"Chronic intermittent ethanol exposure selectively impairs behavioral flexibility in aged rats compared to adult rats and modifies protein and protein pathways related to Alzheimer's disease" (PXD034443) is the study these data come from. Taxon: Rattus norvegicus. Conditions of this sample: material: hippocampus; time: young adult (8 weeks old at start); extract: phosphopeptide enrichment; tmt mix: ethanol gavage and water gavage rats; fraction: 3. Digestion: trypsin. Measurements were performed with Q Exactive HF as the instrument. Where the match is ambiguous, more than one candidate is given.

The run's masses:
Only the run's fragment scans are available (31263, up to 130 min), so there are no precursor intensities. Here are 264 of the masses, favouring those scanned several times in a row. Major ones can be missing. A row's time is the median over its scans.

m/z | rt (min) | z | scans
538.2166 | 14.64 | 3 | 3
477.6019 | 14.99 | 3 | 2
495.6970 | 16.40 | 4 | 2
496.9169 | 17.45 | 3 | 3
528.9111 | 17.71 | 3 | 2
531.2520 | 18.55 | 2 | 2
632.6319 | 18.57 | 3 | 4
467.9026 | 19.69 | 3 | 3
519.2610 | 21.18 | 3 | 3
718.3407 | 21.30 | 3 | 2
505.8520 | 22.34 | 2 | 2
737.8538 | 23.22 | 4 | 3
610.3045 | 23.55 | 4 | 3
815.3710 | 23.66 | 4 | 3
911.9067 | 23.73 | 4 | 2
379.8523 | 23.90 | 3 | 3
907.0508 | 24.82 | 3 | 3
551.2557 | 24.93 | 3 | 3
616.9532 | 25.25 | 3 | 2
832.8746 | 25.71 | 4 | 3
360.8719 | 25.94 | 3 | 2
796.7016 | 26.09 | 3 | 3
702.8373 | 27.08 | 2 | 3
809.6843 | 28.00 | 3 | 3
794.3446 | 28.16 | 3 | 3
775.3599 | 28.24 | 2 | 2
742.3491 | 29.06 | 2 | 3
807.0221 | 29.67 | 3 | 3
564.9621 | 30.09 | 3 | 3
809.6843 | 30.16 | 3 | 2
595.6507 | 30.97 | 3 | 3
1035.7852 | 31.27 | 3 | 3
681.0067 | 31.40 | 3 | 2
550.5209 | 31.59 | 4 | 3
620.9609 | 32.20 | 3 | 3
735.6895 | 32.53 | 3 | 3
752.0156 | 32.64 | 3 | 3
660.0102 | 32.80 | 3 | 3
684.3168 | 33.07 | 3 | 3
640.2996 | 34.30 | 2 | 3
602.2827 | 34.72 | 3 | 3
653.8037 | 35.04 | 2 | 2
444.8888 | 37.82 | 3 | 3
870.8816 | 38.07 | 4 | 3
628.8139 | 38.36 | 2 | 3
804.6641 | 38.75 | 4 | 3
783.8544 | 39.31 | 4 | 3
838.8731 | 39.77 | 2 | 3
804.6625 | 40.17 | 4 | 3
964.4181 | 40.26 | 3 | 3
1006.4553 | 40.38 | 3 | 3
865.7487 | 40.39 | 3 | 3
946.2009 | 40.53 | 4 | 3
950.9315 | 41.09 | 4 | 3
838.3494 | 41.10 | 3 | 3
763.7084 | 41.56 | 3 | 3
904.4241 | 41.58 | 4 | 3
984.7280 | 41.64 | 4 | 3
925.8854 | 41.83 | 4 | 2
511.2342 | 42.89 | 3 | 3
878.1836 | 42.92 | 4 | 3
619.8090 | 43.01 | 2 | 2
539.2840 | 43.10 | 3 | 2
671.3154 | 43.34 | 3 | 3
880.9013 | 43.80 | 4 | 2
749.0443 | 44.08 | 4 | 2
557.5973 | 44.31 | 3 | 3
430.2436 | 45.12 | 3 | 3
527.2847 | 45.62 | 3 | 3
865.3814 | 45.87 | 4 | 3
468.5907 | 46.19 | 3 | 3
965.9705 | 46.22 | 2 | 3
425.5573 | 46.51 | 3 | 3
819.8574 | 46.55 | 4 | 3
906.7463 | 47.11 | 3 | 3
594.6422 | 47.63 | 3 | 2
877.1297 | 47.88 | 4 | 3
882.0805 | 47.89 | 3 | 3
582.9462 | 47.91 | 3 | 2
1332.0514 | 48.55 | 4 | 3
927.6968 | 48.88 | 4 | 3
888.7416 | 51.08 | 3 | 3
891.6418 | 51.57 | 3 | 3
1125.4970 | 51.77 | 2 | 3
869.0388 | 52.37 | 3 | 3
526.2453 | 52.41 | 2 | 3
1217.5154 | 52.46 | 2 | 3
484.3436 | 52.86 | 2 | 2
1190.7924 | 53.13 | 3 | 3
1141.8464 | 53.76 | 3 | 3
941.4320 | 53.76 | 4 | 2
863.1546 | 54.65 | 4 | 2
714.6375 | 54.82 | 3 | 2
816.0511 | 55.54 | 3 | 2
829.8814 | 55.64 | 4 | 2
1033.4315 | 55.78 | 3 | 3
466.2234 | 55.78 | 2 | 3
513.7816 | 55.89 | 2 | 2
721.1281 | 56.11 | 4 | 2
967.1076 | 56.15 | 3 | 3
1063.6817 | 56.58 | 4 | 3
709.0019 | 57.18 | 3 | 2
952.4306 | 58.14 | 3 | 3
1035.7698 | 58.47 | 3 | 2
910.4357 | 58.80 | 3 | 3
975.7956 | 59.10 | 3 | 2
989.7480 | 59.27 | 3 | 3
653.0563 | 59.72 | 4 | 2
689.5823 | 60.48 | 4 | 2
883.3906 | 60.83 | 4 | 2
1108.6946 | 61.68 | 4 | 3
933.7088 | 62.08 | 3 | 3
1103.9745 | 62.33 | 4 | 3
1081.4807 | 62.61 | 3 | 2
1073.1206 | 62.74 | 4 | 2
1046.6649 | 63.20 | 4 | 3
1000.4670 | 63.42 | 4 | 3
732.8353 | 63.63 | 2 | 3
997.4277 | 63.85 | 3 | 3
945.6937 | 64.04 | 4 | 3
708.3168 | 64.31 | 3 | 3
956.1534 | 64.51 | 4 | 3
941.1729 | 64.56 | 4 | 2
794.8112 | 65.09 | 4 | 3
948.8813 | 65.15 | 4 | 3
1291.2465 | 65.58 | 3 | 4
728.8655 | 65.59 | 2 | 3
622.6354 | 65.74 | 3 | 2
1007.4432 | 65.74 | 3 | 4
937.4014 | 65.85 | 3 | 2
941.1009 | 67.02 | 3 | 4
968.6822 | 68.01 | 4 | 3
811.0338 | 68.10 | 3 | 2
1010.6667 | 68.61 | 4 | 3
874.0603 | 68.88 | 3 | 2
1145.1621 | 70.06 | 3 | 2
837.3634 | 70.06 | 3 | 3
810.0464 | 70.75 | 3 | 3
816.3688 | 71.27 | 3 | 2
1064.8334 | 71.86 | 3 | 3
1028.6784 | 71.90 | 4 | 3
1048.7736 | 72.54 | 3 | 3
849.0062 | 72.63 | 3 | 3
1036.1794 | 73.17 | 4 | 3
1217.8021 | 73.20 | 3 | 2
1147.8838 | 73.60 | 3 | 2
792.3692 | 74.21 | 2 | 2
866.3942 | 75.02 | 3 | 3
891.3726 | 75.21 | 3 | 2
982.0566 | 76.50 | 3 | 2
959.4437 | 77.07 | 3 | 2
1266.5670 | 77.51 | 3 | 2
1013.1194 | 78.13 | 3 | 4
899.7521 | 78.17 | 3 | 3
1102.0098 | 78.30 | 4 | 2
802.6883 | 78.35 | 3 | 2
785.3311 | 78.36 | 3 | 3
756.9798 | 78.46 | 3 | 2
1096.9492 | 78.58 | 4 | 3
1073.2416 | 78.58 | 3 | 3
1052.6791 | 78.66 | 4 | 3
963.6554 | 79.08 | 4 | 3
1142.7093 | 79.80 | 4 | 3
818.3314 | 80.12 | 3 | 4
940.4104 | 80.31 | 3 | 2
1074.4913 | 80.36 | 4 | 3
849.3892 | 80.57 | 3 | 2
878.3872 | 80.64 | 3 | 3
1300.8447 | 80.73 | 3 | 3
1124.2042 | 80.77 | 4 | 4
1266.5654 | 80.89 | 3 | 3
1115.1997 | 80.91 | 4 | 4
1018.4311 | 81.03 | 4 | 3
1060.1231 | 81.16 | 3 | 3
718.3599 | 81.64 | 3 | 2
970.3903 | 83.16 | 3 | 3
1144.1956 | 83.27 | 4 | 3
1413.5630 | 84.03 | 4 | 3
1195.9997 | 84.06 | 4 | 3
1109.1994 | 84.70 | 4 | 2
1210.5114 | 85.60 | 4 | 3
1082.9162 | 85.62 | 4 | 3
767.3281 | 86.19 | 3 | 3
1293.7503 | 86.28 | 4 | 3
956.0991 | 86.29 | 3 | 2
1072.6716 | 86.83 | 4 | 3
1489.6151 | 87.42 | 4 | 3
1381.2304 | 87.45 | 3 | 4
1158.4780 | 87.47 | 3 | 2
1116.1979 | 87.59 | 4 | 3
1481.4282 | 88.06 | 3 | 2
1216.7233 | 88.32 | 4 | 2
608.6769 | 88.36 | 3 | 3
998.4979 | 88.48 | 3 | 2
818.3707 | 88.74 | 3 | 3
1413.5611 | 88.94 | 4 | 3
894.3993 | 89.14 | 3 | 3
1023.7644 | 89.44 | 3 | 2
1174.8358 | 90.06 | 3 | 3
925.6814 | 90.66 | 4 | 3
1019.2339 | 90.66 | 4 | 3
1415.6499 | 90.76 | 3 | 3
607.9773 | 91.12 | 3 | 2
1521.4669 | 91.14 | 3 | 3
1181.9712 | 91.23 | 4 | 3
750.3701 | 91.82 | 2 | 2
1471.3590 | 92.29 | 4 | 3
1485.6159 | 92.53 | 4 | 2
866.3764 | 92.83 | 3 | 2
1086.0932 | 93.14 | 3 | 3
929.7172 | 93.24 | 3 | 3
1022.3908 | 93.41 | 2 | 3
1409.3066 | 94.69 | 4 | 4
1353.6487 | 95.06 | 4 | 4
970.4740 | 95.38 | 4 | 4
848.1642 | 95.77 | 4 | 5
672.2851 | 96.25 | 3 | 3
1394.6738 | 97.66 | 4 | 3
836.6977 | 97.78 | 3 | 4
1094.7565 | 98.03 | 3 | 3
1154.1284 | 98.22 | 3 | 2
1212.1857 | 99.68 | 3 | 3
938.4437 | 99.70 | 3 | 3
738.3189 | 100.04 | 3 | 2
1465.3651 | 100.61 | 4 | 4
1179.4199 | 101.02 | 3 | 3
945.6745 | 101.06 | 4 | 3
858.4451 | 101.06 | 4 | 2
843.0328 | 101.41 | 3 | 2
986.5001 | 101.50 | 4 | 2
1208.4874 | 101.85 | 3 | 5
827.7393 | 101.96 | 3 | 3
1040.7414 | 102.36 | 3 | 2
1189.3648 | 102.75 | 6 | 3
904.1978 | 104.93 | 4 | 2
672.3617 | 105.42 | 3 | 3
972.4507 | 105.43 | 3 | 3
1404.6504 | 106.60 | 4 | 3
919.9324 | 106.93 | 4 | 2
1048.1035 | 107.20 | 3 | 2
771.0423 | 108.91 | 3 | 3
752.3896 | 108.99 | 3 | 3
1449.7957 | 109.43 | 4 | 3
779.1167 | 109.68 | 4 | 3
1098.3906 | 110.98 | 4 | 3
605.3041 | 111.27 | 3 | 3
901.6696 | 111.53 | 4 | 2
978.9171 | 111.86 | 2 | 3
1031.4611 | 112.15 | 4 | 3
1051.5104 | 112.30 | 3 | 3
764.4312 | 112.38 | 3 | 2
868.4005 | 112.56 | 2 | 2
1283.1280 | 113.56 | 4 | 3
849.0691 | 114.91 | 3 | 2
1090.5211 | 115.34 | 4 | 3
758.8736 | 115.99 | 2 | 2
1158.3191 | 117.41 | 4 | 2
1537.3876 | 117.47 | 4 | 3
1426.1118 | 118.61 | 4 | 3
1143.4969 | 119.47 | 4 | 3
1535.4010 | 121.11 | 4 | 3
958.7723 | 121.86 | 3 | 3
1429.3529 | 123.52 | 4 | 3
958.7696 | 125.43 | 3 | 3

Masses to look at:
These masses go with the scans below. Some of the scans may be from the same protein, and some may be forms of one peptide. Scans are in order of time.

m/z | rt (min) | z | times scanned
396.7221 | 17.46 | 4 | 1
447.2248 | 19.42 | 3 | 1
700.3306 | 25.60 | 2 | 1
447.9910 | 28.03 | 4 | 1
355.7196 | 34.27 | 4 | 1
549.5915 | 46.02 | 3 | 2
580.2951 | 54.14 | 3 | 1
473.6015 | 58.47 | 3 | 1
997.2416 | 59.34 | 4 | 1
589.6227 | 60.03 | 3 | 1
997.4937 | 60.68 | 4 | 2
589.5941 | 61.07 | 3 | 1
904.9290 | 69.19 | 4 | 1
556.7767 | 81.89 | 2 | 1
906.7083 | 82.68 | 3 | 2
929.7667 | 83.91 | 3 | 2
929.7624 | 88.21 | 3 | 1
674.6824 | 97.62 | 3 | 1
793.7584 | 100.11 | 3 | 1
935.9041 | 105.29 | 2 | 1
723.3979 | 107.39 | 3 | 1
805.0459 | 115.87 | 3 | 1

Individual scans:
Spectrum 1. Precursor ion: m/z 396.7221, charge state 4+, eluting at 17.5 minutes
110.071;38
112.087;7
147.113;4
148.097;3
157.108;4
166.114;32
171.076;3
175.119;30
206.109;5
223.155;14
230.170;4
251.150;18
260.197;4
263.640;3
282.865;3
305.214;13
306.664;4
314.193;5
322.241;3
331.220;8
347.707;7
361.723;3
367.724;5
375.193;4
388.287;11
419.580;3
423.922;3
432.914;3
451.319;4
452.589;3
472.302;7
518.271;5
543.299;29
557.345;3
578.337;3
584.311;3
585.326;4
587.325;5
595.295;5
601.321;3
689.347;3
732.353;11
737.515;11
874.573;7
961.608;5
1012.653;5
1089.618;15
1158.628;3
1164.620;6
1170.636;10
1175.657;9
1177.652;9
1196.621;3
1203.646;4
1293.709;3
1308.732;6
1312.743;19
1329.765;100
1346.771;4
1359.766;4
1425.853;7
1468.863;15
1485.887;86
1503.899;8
Peak identities: 110.071 (immonium H), 166.114 (y2++), 175.119 (y1), 543.299 (y4), 305.214 (whole tag), 737.515 (b1), 331.220 (y2), 112.087 (immonium R-NH3), 874.573 (b2), 472.302 (b3-H3PO4++), 314.193 (y2-NH3), 157.108 (y1-H2O), 375.193 (y6-H3PO4++), 306.664 (y5-H3PO4++), 578.337 (b5-H3PO4++), 263.640 (y4-NH3++)
ID: (tmtpro)-K(tmtpro)HS(ph)PDRR
Probability: 0.99
Protein: G-patch domain and KOW motifs-containing protein (Gpkow, G3V8Z3)

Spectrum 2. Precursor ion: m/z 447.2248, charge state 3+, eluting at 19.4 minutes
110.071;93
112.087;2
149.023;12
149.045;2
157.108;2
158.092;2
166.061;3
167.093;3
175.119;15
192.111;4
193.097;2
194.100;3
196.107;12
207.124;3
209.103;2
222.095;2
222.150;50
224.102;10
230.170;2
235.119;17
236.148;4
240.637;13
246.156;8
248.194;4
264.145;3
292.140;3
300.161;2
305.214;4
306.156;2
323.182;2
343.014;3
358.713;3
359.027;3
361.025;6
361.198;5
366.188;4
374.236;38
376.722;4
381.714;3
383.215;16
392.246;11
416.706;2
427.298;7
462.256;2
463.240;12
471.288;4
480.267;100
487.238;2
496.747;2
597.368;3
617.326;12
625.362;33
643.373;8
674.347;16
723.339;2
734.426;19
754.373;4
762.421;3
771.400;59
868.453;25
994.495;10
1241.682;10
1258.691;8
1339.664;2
Peak identities: 480.267 (y4), 110.071 (immonium H), 771.400 (y7), 625.362 (b4-H3PO4), 868.453 (y8), 235.119 (internal HP), 383.215 (y3), 674.347 (y6), 175.119 (y1), 240.637 (y4++), 463.240 (y4-NH3), 617.326 (y5), 246.156 (y2), 192.111 (y3++), 471.288 (b2-H3PO4), 366.188 (y3-NH3), 305.214 (whole tag), 754.373 (y7-NH3), 207.124 (internal HP-CO), 292.140 (internal PGH), 381.714 (b5-H3PO4++), 762.421 (b5-H3PO4), 1339.664 (parent), 158.092 (y1-NH3), 209.103 (internal HA), 112.087 (immonium R-NH3), 723.339 (b4), 306.156 (internal PHA), 462.256 (y4-H2O), 157.108 (y1-H2O)
ID: (tmtpro)-S(ph)PPGHPHAR
Probability: 0.99
Protein: Palladin, cytoskeletal associated protein (Palld, A0A8I6ADX4)

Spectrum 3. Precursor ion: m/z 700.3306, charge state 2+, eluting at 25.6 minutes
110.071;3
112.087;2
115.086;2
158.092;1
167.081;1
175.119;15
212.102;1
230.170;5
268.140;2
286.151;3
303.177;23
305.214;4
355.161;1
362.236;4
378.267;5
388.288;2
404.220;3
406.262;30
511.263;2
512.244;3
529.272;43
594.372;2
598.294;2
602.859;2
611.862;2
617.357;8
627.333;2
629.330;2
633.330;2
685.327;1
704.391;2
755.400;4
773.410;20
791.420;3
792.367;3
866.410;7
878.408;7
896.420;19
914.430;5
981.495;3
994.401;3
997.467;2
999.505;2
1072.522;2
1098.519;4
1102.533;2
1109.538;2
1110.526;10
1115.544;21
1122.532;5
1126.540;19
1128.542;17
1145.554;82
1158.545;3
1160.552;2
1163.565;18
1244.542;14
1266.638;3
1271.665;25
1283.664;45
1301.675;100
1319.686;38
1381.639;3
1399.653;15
Peak identities: 529.272 (y4), 406.262 (b1), 303.177 (y2), 773.410 (b5-H3PO4), 896.420 (y8-H3PO4), 1399.653 (parent), 175.119 (y1), 617.357 (b3), 378.267 (a1), 305.214 (whole tag), 512.244 (y4-NH3), 994.401 (y8), 286.151 (y2-NH3), 112.087 (immonium R-NH3), 598.294 (y5-H3PO4), 511.263 (y4-H2O), 999.505 (b7-H3PO4), 704.391 (b4), 158.092 (y1-NH3), 355.161 (internal PEQ), 685.327 (y6-H3PO4)
ID: (tmtpro)-TPNSS(ph)PEQR
Probability: 0.99
Protein: Protein phosphatase 6, regulatory subunit 3 (Ppp6r3, A0ABK0LZ23)

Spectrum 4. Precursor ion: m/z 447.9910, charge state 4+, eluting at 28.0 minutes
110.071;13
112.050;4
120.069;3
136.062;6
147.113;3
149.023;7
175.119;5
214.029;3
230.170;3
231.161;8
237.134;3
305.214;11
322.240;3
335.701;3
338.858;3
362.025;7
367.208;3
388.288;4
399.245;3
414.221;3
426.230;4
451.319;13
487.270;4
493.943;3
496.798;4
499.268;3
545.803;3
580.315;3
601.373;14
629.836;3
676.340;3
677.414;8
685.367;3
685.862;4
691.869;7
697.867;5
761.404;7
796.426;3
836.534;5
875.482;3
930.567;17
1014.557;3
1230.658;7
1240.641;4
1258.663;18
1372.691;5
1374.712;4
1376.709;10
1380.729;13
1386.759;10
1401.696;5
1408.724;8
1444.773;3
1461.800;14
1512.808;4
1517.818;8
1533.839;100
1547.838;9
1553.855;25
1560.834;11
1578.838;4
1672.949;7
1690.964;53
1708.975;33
Peak identities: 930.567 (y5), 601.373 (b3-H3PO4), 451.319 (y1), 305.214 (whole tag), 231.161 (b1++), 677.414 (y3), 761.404 (b4-H3PO4), 1230.658 (y8-H3PO4), 1240.641 (b8-H3PO4), 545.803 (y6++), 1014.557 (b6-H3PO4), 580.315 (y7-H3PO4++)
ID: (tmtpro)-RAS(ph)C(cam)PRPEK(tmtpro)
Probability: 0.99
Protein: Serine/threonine-protein kinase WNK3 (Wnk3, A0A1W2Q671)

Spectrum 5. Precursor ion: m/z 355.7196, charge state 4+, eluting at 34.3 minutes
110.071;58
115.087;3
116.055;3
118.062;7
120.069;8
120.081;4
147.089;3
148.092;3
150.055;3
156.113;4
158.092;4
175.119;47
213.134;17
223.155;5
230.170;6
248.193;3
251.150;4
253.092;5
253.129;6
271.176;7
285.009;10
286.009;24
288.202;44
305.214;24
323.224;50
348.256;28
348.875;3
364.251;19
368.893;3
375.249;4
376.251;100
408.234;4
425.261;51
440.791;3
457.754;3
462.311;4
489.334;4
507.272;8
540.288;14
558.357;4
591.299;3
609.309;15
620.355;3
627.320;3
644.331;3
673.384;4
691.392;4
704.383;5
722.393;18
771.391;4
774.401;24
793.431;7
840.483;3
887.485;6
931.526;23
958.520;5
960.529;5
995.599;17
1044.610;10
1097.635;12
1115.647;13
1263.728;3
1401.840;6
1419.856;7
Peak identities: no assignments
ID: none found

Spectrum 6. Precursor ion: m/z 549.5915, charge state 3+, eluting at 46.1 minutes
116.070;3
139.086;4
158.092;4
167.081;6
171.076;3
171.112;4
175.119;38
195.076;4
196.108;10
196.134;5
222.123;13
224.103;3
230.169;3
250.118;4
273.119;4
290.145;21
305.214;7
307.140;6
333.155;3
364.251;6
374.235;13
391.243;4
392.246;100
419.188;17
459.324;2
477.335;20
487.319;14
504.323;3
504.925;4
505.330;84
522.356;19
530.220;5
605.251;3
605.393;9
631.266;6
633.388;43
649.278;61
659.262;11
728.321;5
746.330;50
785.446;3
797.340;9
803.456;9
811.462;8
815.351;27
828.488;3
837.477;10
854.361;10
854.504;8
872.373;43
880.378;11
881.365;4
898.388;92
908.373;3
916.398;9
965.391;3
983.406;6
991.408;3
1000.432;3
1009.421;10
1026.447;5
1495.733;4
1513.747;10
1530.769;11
Peak identities: 392.246 (b1), 505.330 (b2), 649.278 (y5), 746.330 (y6), 633.388 (b3), 175.119 (y1), 815.351 (y7-H3PO4), 290.145 (y2), 477.335 (a2), 419.188 (y3), 487.319 (b2-H2O), 803.456 (b5-H3PO4), 916.398 (y8-H3PO4), 605.393 (a3), 305.214 (whole tag), 631.266 (y5-H2O), 364.251 (a1), 530.220 (y4-H2O), 728.321 (y6-H2O), 158.092 (y1-NH3), 273.119 (y2-NH3)
ID: (tmtpro)-SIQTS(ph)PTEEDR
Probability: 0.98
Protein: Formin 2 (Fmn2, A0A8I6AUE2)

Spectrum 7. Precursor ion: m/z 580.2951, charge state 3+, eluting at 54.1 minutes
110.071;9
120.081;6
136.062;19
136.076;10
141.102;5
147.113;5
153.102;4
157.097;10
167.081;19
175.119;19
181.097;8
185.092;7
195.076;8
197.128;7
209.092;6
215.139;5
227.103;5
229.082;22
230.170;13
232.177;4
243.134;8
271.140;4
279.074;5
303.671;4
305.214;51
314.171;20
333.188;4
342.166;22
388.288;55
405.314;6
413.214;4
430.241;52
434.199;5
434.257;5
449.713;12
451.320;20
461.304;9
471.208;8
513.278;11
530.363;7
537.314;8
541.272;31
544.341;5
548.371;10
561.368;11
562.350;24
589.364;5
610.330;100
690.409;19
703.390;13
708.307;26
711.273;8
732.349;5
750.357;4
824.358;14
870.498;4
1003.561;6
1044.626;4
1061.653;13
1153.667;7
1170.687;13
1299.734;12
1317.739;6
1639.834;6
Peak identities: 610.330 (y6-H3PO4), 430.241 (y4), 305.214 (whole tag), 708.307 (y6), 342.166 (b3), 229.082 (b2), 314.171 (a3), 690.409 (internal EQK(tmtpro)), 175.119 (y1), 1170.687 (y8-H3PO4), 1299.734 (y9-H3PO4), 513.278 (y5-H3PO4), 471.208 (b4), 1639.834 (y11), 333.188 (y3), 413.214 (y4-NH3)
ID: (ac)-GEIEQK(tmtpro)PT(ph)PASR
Probability: 0.99
Protein: FERM, ARHGEF and pleckstrin domain-containing protein 1 (Farp1, F1LYQ8)

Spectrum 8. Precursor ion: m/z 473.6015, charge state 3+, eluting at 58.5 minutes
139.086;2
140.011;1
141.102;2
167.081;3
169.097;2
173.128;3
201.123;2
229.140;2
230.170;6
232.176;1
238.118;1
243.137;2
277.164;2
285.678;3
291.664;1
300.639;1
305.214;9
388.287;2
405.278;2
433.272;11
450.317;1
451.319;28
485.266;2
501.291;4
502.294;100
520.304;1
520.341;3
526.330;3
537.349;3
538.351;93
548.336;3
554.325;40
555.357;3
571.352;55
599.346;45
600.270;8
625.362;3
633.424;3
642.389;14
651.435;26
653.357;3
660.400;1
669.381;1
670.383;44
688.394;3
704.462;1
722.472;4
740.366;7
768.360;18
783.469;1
Peak identities: 502.294 (b2-H3PO4), 538.351 (y2), 599.346 (b3-H3PO4), 670.383 (b4-H3PO4), 451.319 (y1), 651.435 (y3), 768.360 (b4), 433.272 (b1), 305.214 (whole tag), 600.270 (b2), 740.366 (a4), 722.472 (y4), 633.424 (y3-H2O), 173.128 (internal LS-CO), 520.341 (y2-H2O), 141.102 (internal PA-CO), 201.123 (internal LS), 169.097 (internal PA), 405.278 (a1), 704.462 (y4-H2O), 783.469 (b5-H3PO4)
ID: (tmtpro)-QS(ph)PALSK(tmtpro)
Probability: 0.99
Protein: FERM, ARHGEF and pleckstrin domain-containing protein 1 (Farp1, F1LYQ8)

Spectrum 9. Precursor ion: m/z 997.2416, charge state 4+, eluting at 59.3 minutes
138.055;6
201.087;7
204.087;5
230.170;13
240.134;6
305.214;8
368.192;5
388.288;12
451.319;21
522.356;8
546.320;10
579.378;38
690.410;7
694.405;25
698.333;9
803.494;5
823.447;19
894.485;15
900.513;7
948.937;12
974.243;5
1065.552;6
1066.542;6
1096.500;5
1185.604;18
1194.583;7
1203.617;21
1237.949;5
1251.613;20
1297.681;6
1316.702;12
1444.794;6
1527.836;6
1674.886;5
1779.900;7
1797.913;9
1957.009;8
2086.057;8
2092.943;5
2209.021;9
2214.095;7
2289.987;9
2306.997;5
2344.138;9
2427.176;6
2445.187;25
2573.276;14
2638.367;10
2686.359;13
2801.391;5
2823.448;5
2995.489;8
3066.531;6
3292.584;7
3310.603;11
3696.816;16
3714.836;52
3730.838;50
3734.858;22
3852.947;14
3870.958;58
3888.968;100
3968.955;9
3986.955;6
Peak identities: 579.378 (y3), 694.405 (y4), 2445.187 (y18), 451.319 (y1), 1251.613 (y10), 823.447 (y5), 894.485 (y6), 2344.138 (y17), 1957.009 (y14), 2086.057 (y15), 305.214 (whole tag), 522.356 (y2), 1194.583 (y9), 1065.552 (y8), 2427.176 (y18-H2O)
ID: (tmtpro)-LS(ph)T(ph)DDLK(tmtpro)TEEEGK(tmtpro)TDGEGNAEDGAK(tmtpro)
Probability: 0.60
Other possibilities: (tmtpro)-LS(ph)TDDLK(tmtpro)T(ph)EEEGK(tmtpro)TDGEGNAEDGAK(tmtpro), probability 0.20; (tmtpro)-LST(ph)DDLK(tmtpro)T(ph)EEEGK(tmtpro)TDGEGNAEDGAK(tmtpro), probability 0.15
These differ only in where the modification sits.
Protein: Sodium channel regulatory subunit beta-2 (Scn2b, P54900)

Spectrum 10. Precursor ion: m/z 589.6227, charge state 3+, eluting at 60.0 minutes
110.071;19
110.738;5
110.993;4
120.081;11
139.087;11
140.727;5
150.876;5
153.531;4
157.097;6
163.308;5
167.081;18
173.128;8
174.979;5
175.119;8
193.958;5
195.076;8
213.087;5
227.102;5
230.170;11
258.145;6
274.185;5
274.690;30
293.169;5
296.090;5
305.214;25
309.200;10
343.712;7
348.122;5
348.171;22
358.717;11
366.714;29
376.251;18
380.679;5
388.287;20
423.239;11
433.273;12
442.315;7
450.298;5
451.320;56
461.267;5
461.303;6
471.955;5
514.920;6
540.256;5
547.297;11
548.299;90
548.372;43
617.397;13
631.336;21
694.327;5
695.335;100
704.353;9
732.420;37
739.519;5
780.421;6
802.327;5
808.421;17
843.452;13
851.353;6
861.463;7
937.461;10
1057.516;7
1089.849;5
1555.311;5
Peak identities: 695.335 (b4), 548.299 (b3), 451.320 (y1), 548.372 (y2), 732.420 (y4-H3PO4), 274.690 (y2++), 366.714 (y4-H3PO4++), 305.214 (whole tag), 631.336 (b4-CH4SO), 376.251 (b1), 808.421 (b5), 617.397 (y3-H3PO4), 433.273 (b2), 309.200 (y3-H3PO4++), 937.461 (b6), 861.463 (y5-H3PO4), 780.421 (a5)
ID: (tmtpro)-AGDM(ox)LEDS(ph)PK(tmtpro)
Probability: 0.99
Protein: Hepatoma-derived growth factor (Hdgf, Q8VHK7)

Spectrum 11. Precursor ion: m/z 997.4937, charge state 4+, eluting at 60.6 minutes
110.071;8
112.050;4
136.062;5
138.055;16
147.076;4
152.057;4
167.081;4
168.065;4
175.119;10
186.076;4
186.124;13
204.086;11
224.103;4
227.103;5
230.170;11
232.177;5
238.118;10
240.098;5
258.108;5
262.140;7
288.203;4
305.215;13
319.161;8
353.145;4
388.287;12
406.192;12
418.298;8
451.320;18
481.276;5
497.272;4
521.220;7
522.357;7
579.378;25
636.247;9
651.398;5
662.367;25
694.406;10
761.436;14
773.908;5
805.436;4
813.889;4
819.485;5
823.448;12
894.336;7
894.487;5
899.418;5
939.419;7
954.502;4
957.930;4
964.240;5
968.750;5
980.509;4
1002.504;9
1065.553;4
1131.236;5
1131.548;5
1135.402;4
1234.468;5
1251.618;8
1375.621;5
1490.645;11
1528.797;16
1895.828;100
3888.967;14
Peak identities: 579.378 (y3), 451.320 (y1), 305.215 (whole tag), 823.448 (y5), 694.406 (y4), 1251.618 (y10), 418.298 (b1), 522.357 (y2), 894.487 (y6), 805.436 (y5-H2O), 1065.553 (y8)
ID: (tmtpro)-LS(ph)T(ph)DDLK(tmtpro)TEEEGK(tmtpro)TDGEGNAEDGAK(tmtpro) with an M+1 precursor
Probability: 0.25
Other possibilities: (tmtpro)-LS(ph)TDDLK(tmtpro)T(ph)EEEGK(tmtpro)TDGEGNAEDGAK(tmtpro) with an M+1 precursor, probability 0.20; (tmtpro)-LS(ph)TDDLK(tmtpro)TEEEGK(tmtpro)T(ph)DGEGNAEDGAK(tmtpro) with an M+1 precursor, probability 0.15; (tmtpro)-LST(ph)DDLK(tmtpro)T(ph)EEEGK(tmtpro)TDGEGNAEDGAK(tmtpro) with an M+1 precursor, probability 0.15; something unlisted, probability 0.25
These differ only in where the modification sits.
Protein: Sodium channel regulatory subunit beta-2 (Scn2b, P54900), if the peptide is right

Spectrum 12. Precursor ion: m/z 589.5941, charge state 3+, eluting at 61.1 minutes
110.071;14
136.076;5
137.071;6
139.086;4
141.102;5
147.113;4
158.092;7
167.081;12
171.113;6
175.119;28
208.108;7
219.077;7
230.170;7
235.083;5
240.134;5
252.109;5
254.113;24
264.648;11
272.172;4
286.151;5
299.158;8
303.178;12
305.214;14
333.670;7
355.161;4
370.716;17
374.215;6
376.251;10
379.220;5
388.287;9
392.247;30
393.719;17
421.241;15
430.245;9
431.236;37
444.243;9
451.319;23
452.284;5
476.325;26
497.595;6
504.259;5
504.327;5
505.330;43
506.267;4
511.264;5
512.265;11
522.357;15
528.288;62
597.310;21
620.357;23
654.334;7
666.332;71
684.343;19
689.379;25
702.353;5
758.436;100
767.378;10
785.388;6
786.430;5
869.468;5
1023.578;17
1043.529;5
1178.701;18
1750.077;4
Peak identities: 528.288 (y6), 505.330 (b2), 431.236 (y5), 392.247 (b1), 175.119 (y1), 689.379 (b4-H3PO4), 620.357 (b3), 597.310 (y7-H3PO4), 684.343 (y8-H3PO4), 305.214 (whole tag), 303.178 (y3), 264.648 (y6++), 299.158 (y7-H3PO4++), 158.092 (y1-NH3), 374.215 (y4), 785.388 (y9-H3PO4), 786.430 (b5-H3PO4), 511.264 (y6-NH3), 286.151 (y3-NH3)
ID: (tmtpro)-SLDS(ph)PTSS(ph)PGAGAR
Probability: 0.98
Protein: Gem-interacting protein (Gmip, D3ZA46)

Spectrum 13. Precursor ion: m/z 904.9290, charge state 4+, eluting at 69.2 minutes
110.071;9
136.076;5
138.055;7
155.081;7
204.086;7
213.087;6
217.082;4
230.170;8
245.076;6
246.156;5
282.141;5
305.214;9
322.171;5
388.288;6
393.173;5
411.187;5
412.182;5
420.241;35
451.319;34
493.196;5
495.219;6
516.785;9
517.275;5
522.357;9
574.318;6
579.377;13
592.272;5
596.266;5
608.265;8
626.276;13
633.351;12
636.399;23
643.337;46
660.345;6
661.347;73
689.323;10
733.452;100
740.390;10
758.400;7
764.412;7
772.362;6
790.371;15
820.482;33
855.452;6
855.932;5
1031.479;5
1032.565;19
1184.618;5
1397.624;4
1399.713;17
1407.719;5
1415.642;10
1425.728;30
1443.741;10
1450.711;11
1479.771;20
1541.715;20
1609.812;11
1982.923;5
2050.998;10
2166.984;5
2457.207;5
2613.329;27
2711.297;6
Peak identities: 733.452 (y5), 661.347 (b4), 643.337 (b4-H2O), 420.241 (b1), 451.319 (y1), 820.482 (y6), 636.399 (y4), 1541.715 (y13), 1032.565 (y8), 579.377 (y3), 633.351 (a4), 1450.711 (b12), 1443.741 (y13-H3PO4), 740.390 (b5-H2O), 522.357 (y2), 516.785 (y8++), 305.214 (whole tag), 155.081 (internal PG), 758.400 (b5), 574.318 (b3), 855.452 (b6), 495.219 (internal PPQGD), 213.087 (internal PD), 517.275 (internal PPPPQ), 596.266 (internal PPQGDT), 411.187 (internal DTPP), 2166.984 (y20), 592.272 (internal PPPQGD), 217.082 (internal DT)
ID: (tmtpro)-DPGSPPPPQGDTPPSEGSAPGSTS(ph)PDSPGGAK(tmtpro)
Probability: 0.55
Other possibilities: (tmtpro)-DPGSPPPPQGDTPPSEGSAPGS(ph)TSPDSPGGAK(tmtpro), probability 0.20; (tmtpro)-DPGSPPPPQGDTPPSEGSAPGST(ph)SPDSPGGAK(tmtpro), probability 0.10; something unlisted, probability 0.15
These differ only in where the modification sits.
Protein: Mitogen-activated protein kinase kinase kinase 12 (Map3k12, Q63796)

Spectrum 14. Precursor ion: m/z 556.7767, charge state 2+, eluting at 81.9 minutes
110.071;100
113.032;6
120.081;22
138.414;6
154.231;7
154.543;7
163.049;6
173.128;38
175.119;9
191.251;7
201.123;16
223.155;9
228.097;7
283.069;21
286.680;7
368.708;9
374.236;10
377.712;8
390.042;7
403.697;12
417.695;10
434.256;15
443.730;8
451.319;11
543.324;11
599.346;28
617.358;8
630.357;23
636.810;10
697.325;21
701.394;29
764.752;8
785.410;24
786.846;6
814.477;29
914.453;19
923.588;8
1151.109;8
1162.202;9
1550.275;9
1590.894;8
Peak identities: no assignments
ID: not identified

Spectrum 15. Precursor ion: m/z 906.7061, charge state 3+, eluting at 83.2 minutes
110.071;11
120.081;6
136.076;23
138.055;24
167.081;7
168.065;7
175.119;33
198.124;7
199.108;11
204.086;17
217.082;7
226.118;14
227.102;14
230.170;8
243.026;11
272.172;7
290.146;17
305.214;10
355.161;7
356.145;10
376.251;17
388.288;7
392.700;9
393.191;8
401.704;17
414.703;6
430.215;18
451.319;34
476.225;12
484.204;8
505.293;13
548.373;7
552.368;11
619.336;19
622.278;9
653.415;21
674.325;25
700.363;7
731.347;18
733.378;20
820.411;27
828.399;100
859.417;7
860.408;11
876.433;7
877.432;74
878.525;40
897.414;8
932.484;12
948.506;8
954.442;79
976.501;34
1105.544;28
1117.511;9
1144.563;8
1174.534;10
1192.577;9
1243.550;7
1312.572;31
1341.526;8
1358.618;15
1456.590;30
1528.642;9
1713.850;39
Peak identities: 828.399 (y7), 954.442 (y9-H3PO4), 877.432 (b6), 976.501 (b7), 175.119 (y1), 1105.544 (b8), 820.411 (b5), 674.325 (y5), 136.076 (immonium Y), 733.378 (b4), 619.336 (b3), 731.347 (y6), 376.251 (b1), 290.146 (y2), 505.293 (b2), 476.225 (y3), 860.408 (b6-NH3), 199.108 (internal PT), 305.214 (whole tag), 1174.534 (y11-H3PO4), 1117.511 (y10-H3PO4), 1192.577 (b9), 948.506 (a7), 1341.526 (y12-H3PO4), 897.414 (y8-H3PO4), 217.082 (internal ES), 859.417 (b6-H2O), 414.703 (y7++)
ID: (tmtpro)-AENNSGVESSS(ph)GYGS(ph)PGPTWDR
Probability: 0.80
Other possibilities: (tmtpro)-AENNSGVESS(ph)SGYGS(ph)PGPTWDR, probability 0.15
These differ only in where the modification sits.
Protein: ATP-dependent RNA helicase A (Dhx9, A0A8I6ABZ7)

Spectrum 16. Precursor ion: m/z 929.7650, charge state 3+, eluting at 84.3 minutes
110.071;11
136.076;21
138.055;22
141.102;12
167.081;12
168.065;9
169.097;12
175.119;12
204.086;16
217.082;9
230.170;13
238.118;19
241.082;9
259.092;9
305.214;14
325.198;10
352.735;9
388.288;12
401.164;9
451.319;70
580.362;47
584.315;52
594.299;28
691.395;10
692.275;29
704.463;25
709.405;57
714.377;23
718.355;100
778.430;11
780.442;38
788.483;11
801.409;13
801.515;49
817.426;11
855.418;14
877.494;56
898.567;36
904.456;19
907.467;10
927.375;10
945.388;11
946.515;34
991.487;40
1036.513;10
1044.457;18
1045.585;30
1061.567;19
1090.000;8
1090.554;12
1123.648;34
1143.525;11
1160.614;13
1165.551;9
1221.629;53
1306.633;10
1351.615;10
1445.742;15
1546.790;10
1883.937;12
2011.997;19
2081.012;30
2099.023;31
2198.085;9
Peak identities: 584.315 (y5), 305.214 (whole tag), 175.119 (y1), 778.430 (b5), 907.467 (b6), 1351.615 (b10), 1036.513 (b7), 1165.551 (b8)
ID: (tmtpro)-GISSEEEEGEVDS(ph)EVELPPSQR with an M+1 precursor
Probability: 0.45
Other possibilities: something unlisted, probability 0.55
Protein: Mitogen-activated protein kinase kinase kinase 12 (Map3k12, Q63796), if the peptide is right

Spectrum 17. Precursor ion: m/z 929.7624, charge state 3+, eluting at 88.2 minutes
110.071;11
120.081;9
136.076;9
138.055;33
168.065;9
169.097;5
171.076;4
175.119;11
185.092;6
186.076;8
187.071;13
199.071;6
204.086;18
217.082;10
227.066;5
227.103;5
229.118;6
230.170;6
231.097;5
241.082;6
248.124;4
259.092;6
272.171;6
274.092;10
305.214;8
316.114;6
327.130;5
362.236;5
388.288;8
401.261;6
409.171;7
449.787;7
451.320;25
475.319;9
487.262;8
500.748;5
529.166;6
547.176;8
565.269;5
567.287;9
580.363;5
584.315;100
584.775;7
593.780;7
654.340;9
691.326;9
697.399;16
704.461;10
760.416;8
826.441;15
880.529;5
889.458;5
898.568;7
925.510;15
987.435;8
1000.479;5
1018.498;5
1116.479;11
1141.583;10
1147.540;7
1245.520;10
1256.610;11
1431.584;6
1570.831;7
Peak identities: 584.315 (y5), 697.399 (y6), 925.510 (y8), 826.441 (y7), 187.071 (internal EG), 1256.610 (y11), 175.119 (y1), 1116.479 (b7), 217.082 (internal SE), 1245.520 (b8), 1141.583 (y10), 475.319 (b2), 567.287 (y5-NH3), 305.214 (whole tag), 487.262 (y4), 987.435 (b6), 760.416 (b5-H3PO4), 1147.540 (b8-H3PO4), 199.071 (internal SE-H2O), 241.082 (internal EE-H2O), 229.118 (internal EV), 259.092 (internal EE), 316.114 (internal EEG), 185.092 (internal PS), 1431.584 (b10), 362.236 (b1), 1018.498 (b7-H3PO4), 889.458 (b6-H3PO4), 231.097 (internal EE-CO)
ID: (tmtpro)-GIS(ph)SEEEEGEVDSEVELPPSQR with an M+1 precursor
Probability: 0.50
Other possibilities: (tmtpro)-GISS(ph)EEEEGEVDSEVELPPSQR with an M+1 precursor, probability 0.45
These differ only in where the modification sits.
Protein: Mitogen-activated protein kinase kinase kinase 12 (Map3k12, Q63796)

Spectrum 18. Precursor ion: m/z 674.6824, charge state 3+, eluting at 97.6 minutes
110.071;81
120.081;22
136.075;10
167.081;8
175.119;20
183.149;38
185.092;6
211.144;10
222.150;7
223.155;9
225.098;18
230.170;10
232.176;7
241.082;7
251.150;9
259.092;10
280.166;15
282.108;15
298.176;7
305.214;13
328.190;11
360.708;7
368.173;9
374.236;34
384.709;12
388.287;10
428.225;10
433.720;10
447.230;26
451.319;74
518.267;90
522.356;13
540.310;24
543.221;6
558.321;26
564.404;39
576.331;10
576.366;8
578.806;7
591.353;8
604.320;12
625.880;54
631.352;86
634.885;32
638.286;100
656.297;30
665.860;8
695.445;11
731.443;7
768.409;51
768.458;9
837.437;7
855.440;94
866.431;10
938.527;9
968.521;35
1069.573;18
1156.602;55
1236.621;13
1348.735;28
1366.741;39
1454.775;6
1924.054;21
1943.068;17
Peak identities: 638.286 (b3-H2O), 855.440 (y9), 518.267 (y6), 631.352 (y7), 110.071 (immonium H), 1156.602 (y12), 768.409 (y8), 1366.741 (y14), 183.149 (internal PI-CO), 968.521 (y10), 656.297 (b3), 1348.735 (y14-H2O), 447.230 (y5), 558.321 (b3-H3PO4), 175.119 (y1), 225.098 (internal SH), 1069.573 (y11), 280.166 (internal SPI-H2O), 305.214 (whole tag), 1236.621 (b9-H2O), 384.709 (y8++), 866.431 (b5), 211.144 (internal PI), 428.225 (y9++), 251.150 (internal HL), 768.458 (b5-H3PO4), 223.155 (internal HL-CO), 167.081 (internal PS-H2O), 298.176 (internal SPI), 578.806 (y12++), 837.437 (y9-H2O), 185.092 (internal PS)
ID: (tmtpro)-S(ph)PSPISTLSHLAGSAGR
Probability: 0.98
Protein: Metabotropic glutamate receptor 5 (Grm5, P31424)

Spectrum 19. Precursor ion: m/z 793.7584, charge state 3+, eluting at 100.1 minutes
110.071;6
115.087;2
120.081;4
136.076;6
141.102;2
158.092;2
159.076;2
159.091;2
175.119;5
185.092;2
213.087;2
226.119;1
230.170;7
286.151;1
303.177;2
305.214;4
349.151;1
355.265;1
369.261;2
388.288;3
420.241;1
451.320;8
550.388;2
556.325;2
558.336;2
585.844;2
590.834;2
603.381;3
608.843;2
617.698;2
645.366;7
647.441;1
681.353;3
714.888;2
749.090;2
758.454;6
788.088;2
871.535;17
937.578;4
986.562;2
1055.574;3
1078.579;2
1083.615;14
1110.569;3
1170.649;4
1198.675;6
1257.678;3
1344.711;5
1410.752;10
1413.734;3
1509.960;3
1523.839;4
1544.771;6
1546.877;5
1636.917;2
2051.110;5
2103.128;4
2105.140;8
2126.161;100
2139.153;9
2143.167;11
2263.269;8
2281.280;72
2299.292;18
Peak identities: 871.535 (y9), 1083.615 (y11), 1410.752 (b8-H3PO4), 645.366 (y7), 1544.771 (y16-H3PO4), 1198.675 (b6-H3PO4), 758.454 (y8), 175.119 (y1), 1344.711 (y14), 1523.839 (b9-H3PO4), 937.578 (b3-H3PO4), 305.214 (whole tag), 1170.649 (y12), 1413.734 (y15-H3PO4), 1257.678 (y13), 369.261 (b1++), 1636.917 (b10-H3PO4), 986.562 (y10), 558.336 (y6), 556.325 (b5-H3PO4++), 303.177 (y3), 158.092 (y1-NH3), 788.088 (parent-NH3+++), 286.151 (y3-NH3)
ID: (tmtpro)-K(tmtpro)MS(ph)SSSPDLLSAALGAR
Probability: 0.95
Protein: Mitogen-activated protein kinase kinase kinase 12 (Map3k12, Q63796)

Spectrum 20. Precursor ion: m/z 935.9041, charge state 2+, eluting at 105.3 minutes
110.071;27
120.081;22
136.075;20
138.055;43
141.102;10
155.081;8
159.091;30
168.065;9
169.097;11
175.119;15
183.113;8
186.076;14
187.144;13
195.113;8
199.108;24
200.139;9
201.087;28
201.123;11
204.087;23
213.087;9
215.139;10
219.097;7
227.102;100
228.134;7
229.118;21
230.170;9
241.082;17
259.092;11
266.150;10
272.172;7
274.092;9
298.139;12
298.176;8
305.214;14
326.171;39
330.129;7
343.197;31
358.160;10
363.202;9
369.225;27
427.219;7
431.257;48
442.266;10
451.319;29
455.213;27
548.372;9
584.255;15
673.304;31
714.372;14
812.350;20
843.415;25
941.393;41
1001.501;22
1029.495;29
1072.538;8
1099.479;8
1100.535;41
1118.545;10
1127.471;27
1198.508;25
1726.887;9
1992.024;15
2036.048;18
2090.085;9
Peak identities: 431.257 (b2-H3PO4), 941.393 (b6), 1100.535 (b8-H3PO4), 326.171 (internal PEV), 673.304 (y6), 159.091 (immonium W), 1029.495 (b7-H3PO4), 201.087 (y2-H2O), 455.213 (internal PEVE), 1127.471 (b7), 843.415 (b6-H3PO4), 1198.508 (b8), 812.350 (b5), 584.255 (internal PEVEE), 714.372 (b5-H3PO4), 305.214 (whole tag), 298.139 (internal APE), 358.160 (internal EVE), 1099.479 (a7), 330.129 (y3-H2O), 219.097 (y2)
ID: (tmtpro)-GS(ph)PGEEWAPEVEEA
Probability: 0.90
Protein: Formin 2 (Fmn2, A0A8I6AUE2)

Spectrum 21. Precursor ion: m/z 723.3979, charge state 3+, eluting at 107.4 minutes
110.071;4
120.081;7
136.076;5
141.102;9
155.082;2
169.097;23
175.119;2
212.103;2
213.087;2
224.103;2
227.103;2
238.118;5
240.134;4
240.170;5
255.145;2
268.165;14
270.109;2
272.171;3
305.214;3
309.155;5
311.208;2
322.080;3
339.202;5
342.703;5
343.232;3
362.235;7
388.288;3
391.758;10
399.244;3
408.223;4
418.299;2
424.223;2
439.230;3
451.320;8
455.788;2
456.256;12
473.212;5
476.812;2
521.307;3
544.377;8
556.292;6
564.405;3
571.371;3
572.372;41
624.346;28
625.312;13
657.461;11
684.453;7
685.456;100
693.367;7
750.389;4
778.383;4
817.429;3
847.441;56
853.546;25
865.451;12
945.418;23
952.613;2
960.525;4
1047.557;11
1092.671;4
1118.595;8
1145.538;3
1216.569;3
Peak identities: 685.456 (b4), 847.441 (y9-H3PO4), 572.372 (b3), 624.346 (y6), 853.546 (b6), 945.418 (y9), 169.097 (internal PA), 268.165 (internal PAV), 456.256 (y4), 1047.557 (y11-H3PO4), 657.461 (a4), 141.102 (internal PA-CO), 544.377 (a3), 1118.595 (y12-H3PO4), 693.367 (y7-H3PO4), 362.235 (b1), 473.212 (y9++), 339.202 (internal PAVA), 750.389 (y8-H3PO4), 1092.671 (b9-H2O), 960.525 (y10-H3PO4), 272.171 (y2), 1145.538 (y11), 439.230 (y4-NH3), 1216.569 (y12), 305.214 (whole tag), 322.080 (internal PGS(ph)), 155.082 (internal PG), 952.613 (b7), 175.119 (y1), 255.145 (y2-NH3), 424.223 (y9-H3PO4++)
ID: (tmtpro)-GPIIPAVASLPGS(ph)PAPSPR
Probability: 0.99
Protein: Formin 2 (Fmn2, A0A8I6AUE2)

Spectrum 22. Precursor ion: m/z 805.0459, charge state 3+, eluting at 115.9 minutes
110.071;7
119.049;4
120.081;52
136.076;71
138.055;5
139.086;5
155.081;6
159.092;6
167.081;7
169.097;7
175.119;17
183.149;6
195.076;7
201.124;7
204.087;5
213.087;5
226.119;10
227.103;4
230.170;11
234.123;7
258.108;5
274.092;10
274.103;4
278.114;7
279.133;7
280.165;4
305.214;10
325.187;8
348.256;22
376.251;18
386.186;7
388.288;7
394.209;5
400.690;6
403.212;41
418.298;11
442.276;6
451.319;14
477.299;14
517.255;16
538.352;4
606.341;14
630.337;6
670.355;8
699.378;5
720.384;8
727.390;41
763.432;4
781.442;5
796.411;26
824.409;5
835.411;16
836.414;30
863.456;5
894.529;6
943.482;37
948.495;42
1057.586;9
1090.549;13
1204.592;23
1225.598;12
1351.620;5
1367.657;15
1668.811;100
Peak identities: 136.076 (immonium Y), 120.081 (immonium F), 948.495 (b6), 727.390 (y6), 403.212 (y3), 943.482 (y8-H3PO4), 796.411 (y7-H3PO4), 1204.592 (y10-H3PO4), 348.256 (a1), 376.251 (b1), 175.119 (y1), 517.255 (y4), 835.411 (b5), 1367.657 (y11-H3PO4), 477.299 (b2), 606.341 (b3), 1090.549 (y9-H3PO4), 1225.598 (b8), 305.214 (whole tag), 720.384 (b4), 325.187 (internal PLN), 386.186 (y3-NH3), 278.114 (internal YN), 630.337 (y5)
ID: (tmtpro)-ATENDIYNFFS(ph)PLNPMR
Probability: 0.99
Protein: Heterogeneous nuclear ribonucleoprotein H2 (Hnrnph2, Q6AY09)

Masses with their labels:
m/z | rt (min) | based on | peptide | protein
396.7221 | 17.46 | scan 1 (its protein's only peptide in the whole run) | (tmtpro)-K(tmtpro)HS(ph)PDRR | Gpkow (rests on one peptide)
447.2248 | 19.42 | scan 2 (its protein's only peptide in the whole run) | (tmtpro)-S(ph)PPGHPHAR | Palld (rests on one peptide)
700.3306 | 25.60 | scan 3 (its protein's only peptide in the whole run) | (tmtpro)-TPNSS(ph)PEQR | Ppp6r3 (rests on one peptide)
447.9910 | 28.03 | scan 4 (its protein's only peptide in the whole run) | (tmtpro)-RAS(ph)C(cam)PRPEK(tmtpro) | Wnk3 (rests on one peptide)
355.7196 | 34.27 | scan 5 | no label | -
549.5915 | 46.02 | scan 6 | (tmtpro)-SIQTS(ph)PTEEDR | Fmn2
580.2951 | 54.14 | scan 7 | (ac)-GEIEQK(tmtpro)PT(ph)PASR | Farp1
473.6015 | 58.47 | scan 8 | (tmtpro)-QS(ph)PALSK(tmtpro) | Farp1
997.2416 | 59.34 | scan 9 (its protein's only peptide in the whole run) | (tmtpro)-LS(ph)T(ph)DDLK(tmtpro)TEEEGK(tmtpro)TDGEGNAEDGAK(tmtpro) (site uncertain) | Scn2b (rests on one peptide)
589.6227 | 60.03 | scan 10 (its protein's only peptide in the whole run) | (tmtpro)-AGDM(ox)LEDS(ph)PK(tmtpro) | Hdgf (rests on one peptide)
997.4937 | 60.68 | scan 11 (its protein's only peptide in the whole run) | (tmtpro)-LS(ph)T(ph)DDLK(tmtpro)TEEEGK(tmtpro)TDGEGNAEDGAK(tmtpro) with an M+1 precursor (only a guess) | Scn2b, if the peptide is right (rests on one peptide)
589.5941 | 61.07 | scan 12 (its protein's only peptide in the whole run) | (tmtpro)-SLDS(ph)PTSS(ph)PGAGAR | Gmip (rests on one peptide)
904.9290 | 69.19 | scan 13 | (tmtpro)-DPGSPPPPQGDTPPSEGSAPGSTS(ph)PDSPGGAK(tmtpro) (site uncertain) | Map3k12
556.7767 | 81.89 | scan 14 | no label | -
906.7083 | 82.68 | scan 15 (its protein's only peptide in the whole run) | (tmtpro)-AENNSGVESSS(ph)GYGS(ph)PGPTWDR (site uncertain) | Dhx9 (rests on one peptide)
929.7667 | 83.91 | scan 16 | (tmtpro)-GISSEEEEGEVDS(ph)EVELPPSQR with an M+1 precursor (only a guess) | Map3k12, if the peptide is right
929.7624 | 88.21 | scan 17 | (tmtpro)-GIS(ph)SEEEEGEVDSEVELPPSQR with an M+1 precursor (site uncertain) | Map3k12
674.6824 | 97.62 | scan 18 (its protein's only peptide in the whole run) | (tmtpro)-S(ph)PSPISTLSHLAGSAGR | Grm5 (rests on one peptide)
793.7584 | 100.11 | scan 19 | (tmtpro)-K(tmtpro)MS(ph)SSSPDLLSAALGAR | Map3k12
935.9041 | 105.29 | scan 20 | (tmtpro)-GS(ph)PGEEWAPEVEEA | Fmn2
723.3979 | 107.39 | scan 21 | (tmtpro)-GPIIPAVASLPGS(ph)PAPSPR | Fmn2
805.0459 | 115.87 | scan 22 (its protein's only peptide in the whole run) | (tmtpro)-ATENDIYNFFS(ph)PLNPMR | Hnrnph2 (rests on one peptide)

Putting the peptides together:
- Scans 6, 20 and 21: 3 peptides of Formin 2 (Fmn2, A0A8I6AUE2). These scans cover residues 345-358, 372-390 and 727-737 of its 1592 residues.
- Scans 7 and 8: 2 peptides of FERM, ARHGEF and pleckstrin domain-containing protein 1 (Farp1, F1LYQ8). These scans cover residues 2-13 and 426-432 of its 1049 residues.
- Scans 13, 17 and 19: 3 peptides of Mitogen-activated protein kinase kinase kinase 12 (Map3k12, Q63796). These scans cover residues 638-654, 664-695 and 749-770 of its 888 residues. Scan 16 may belong here too.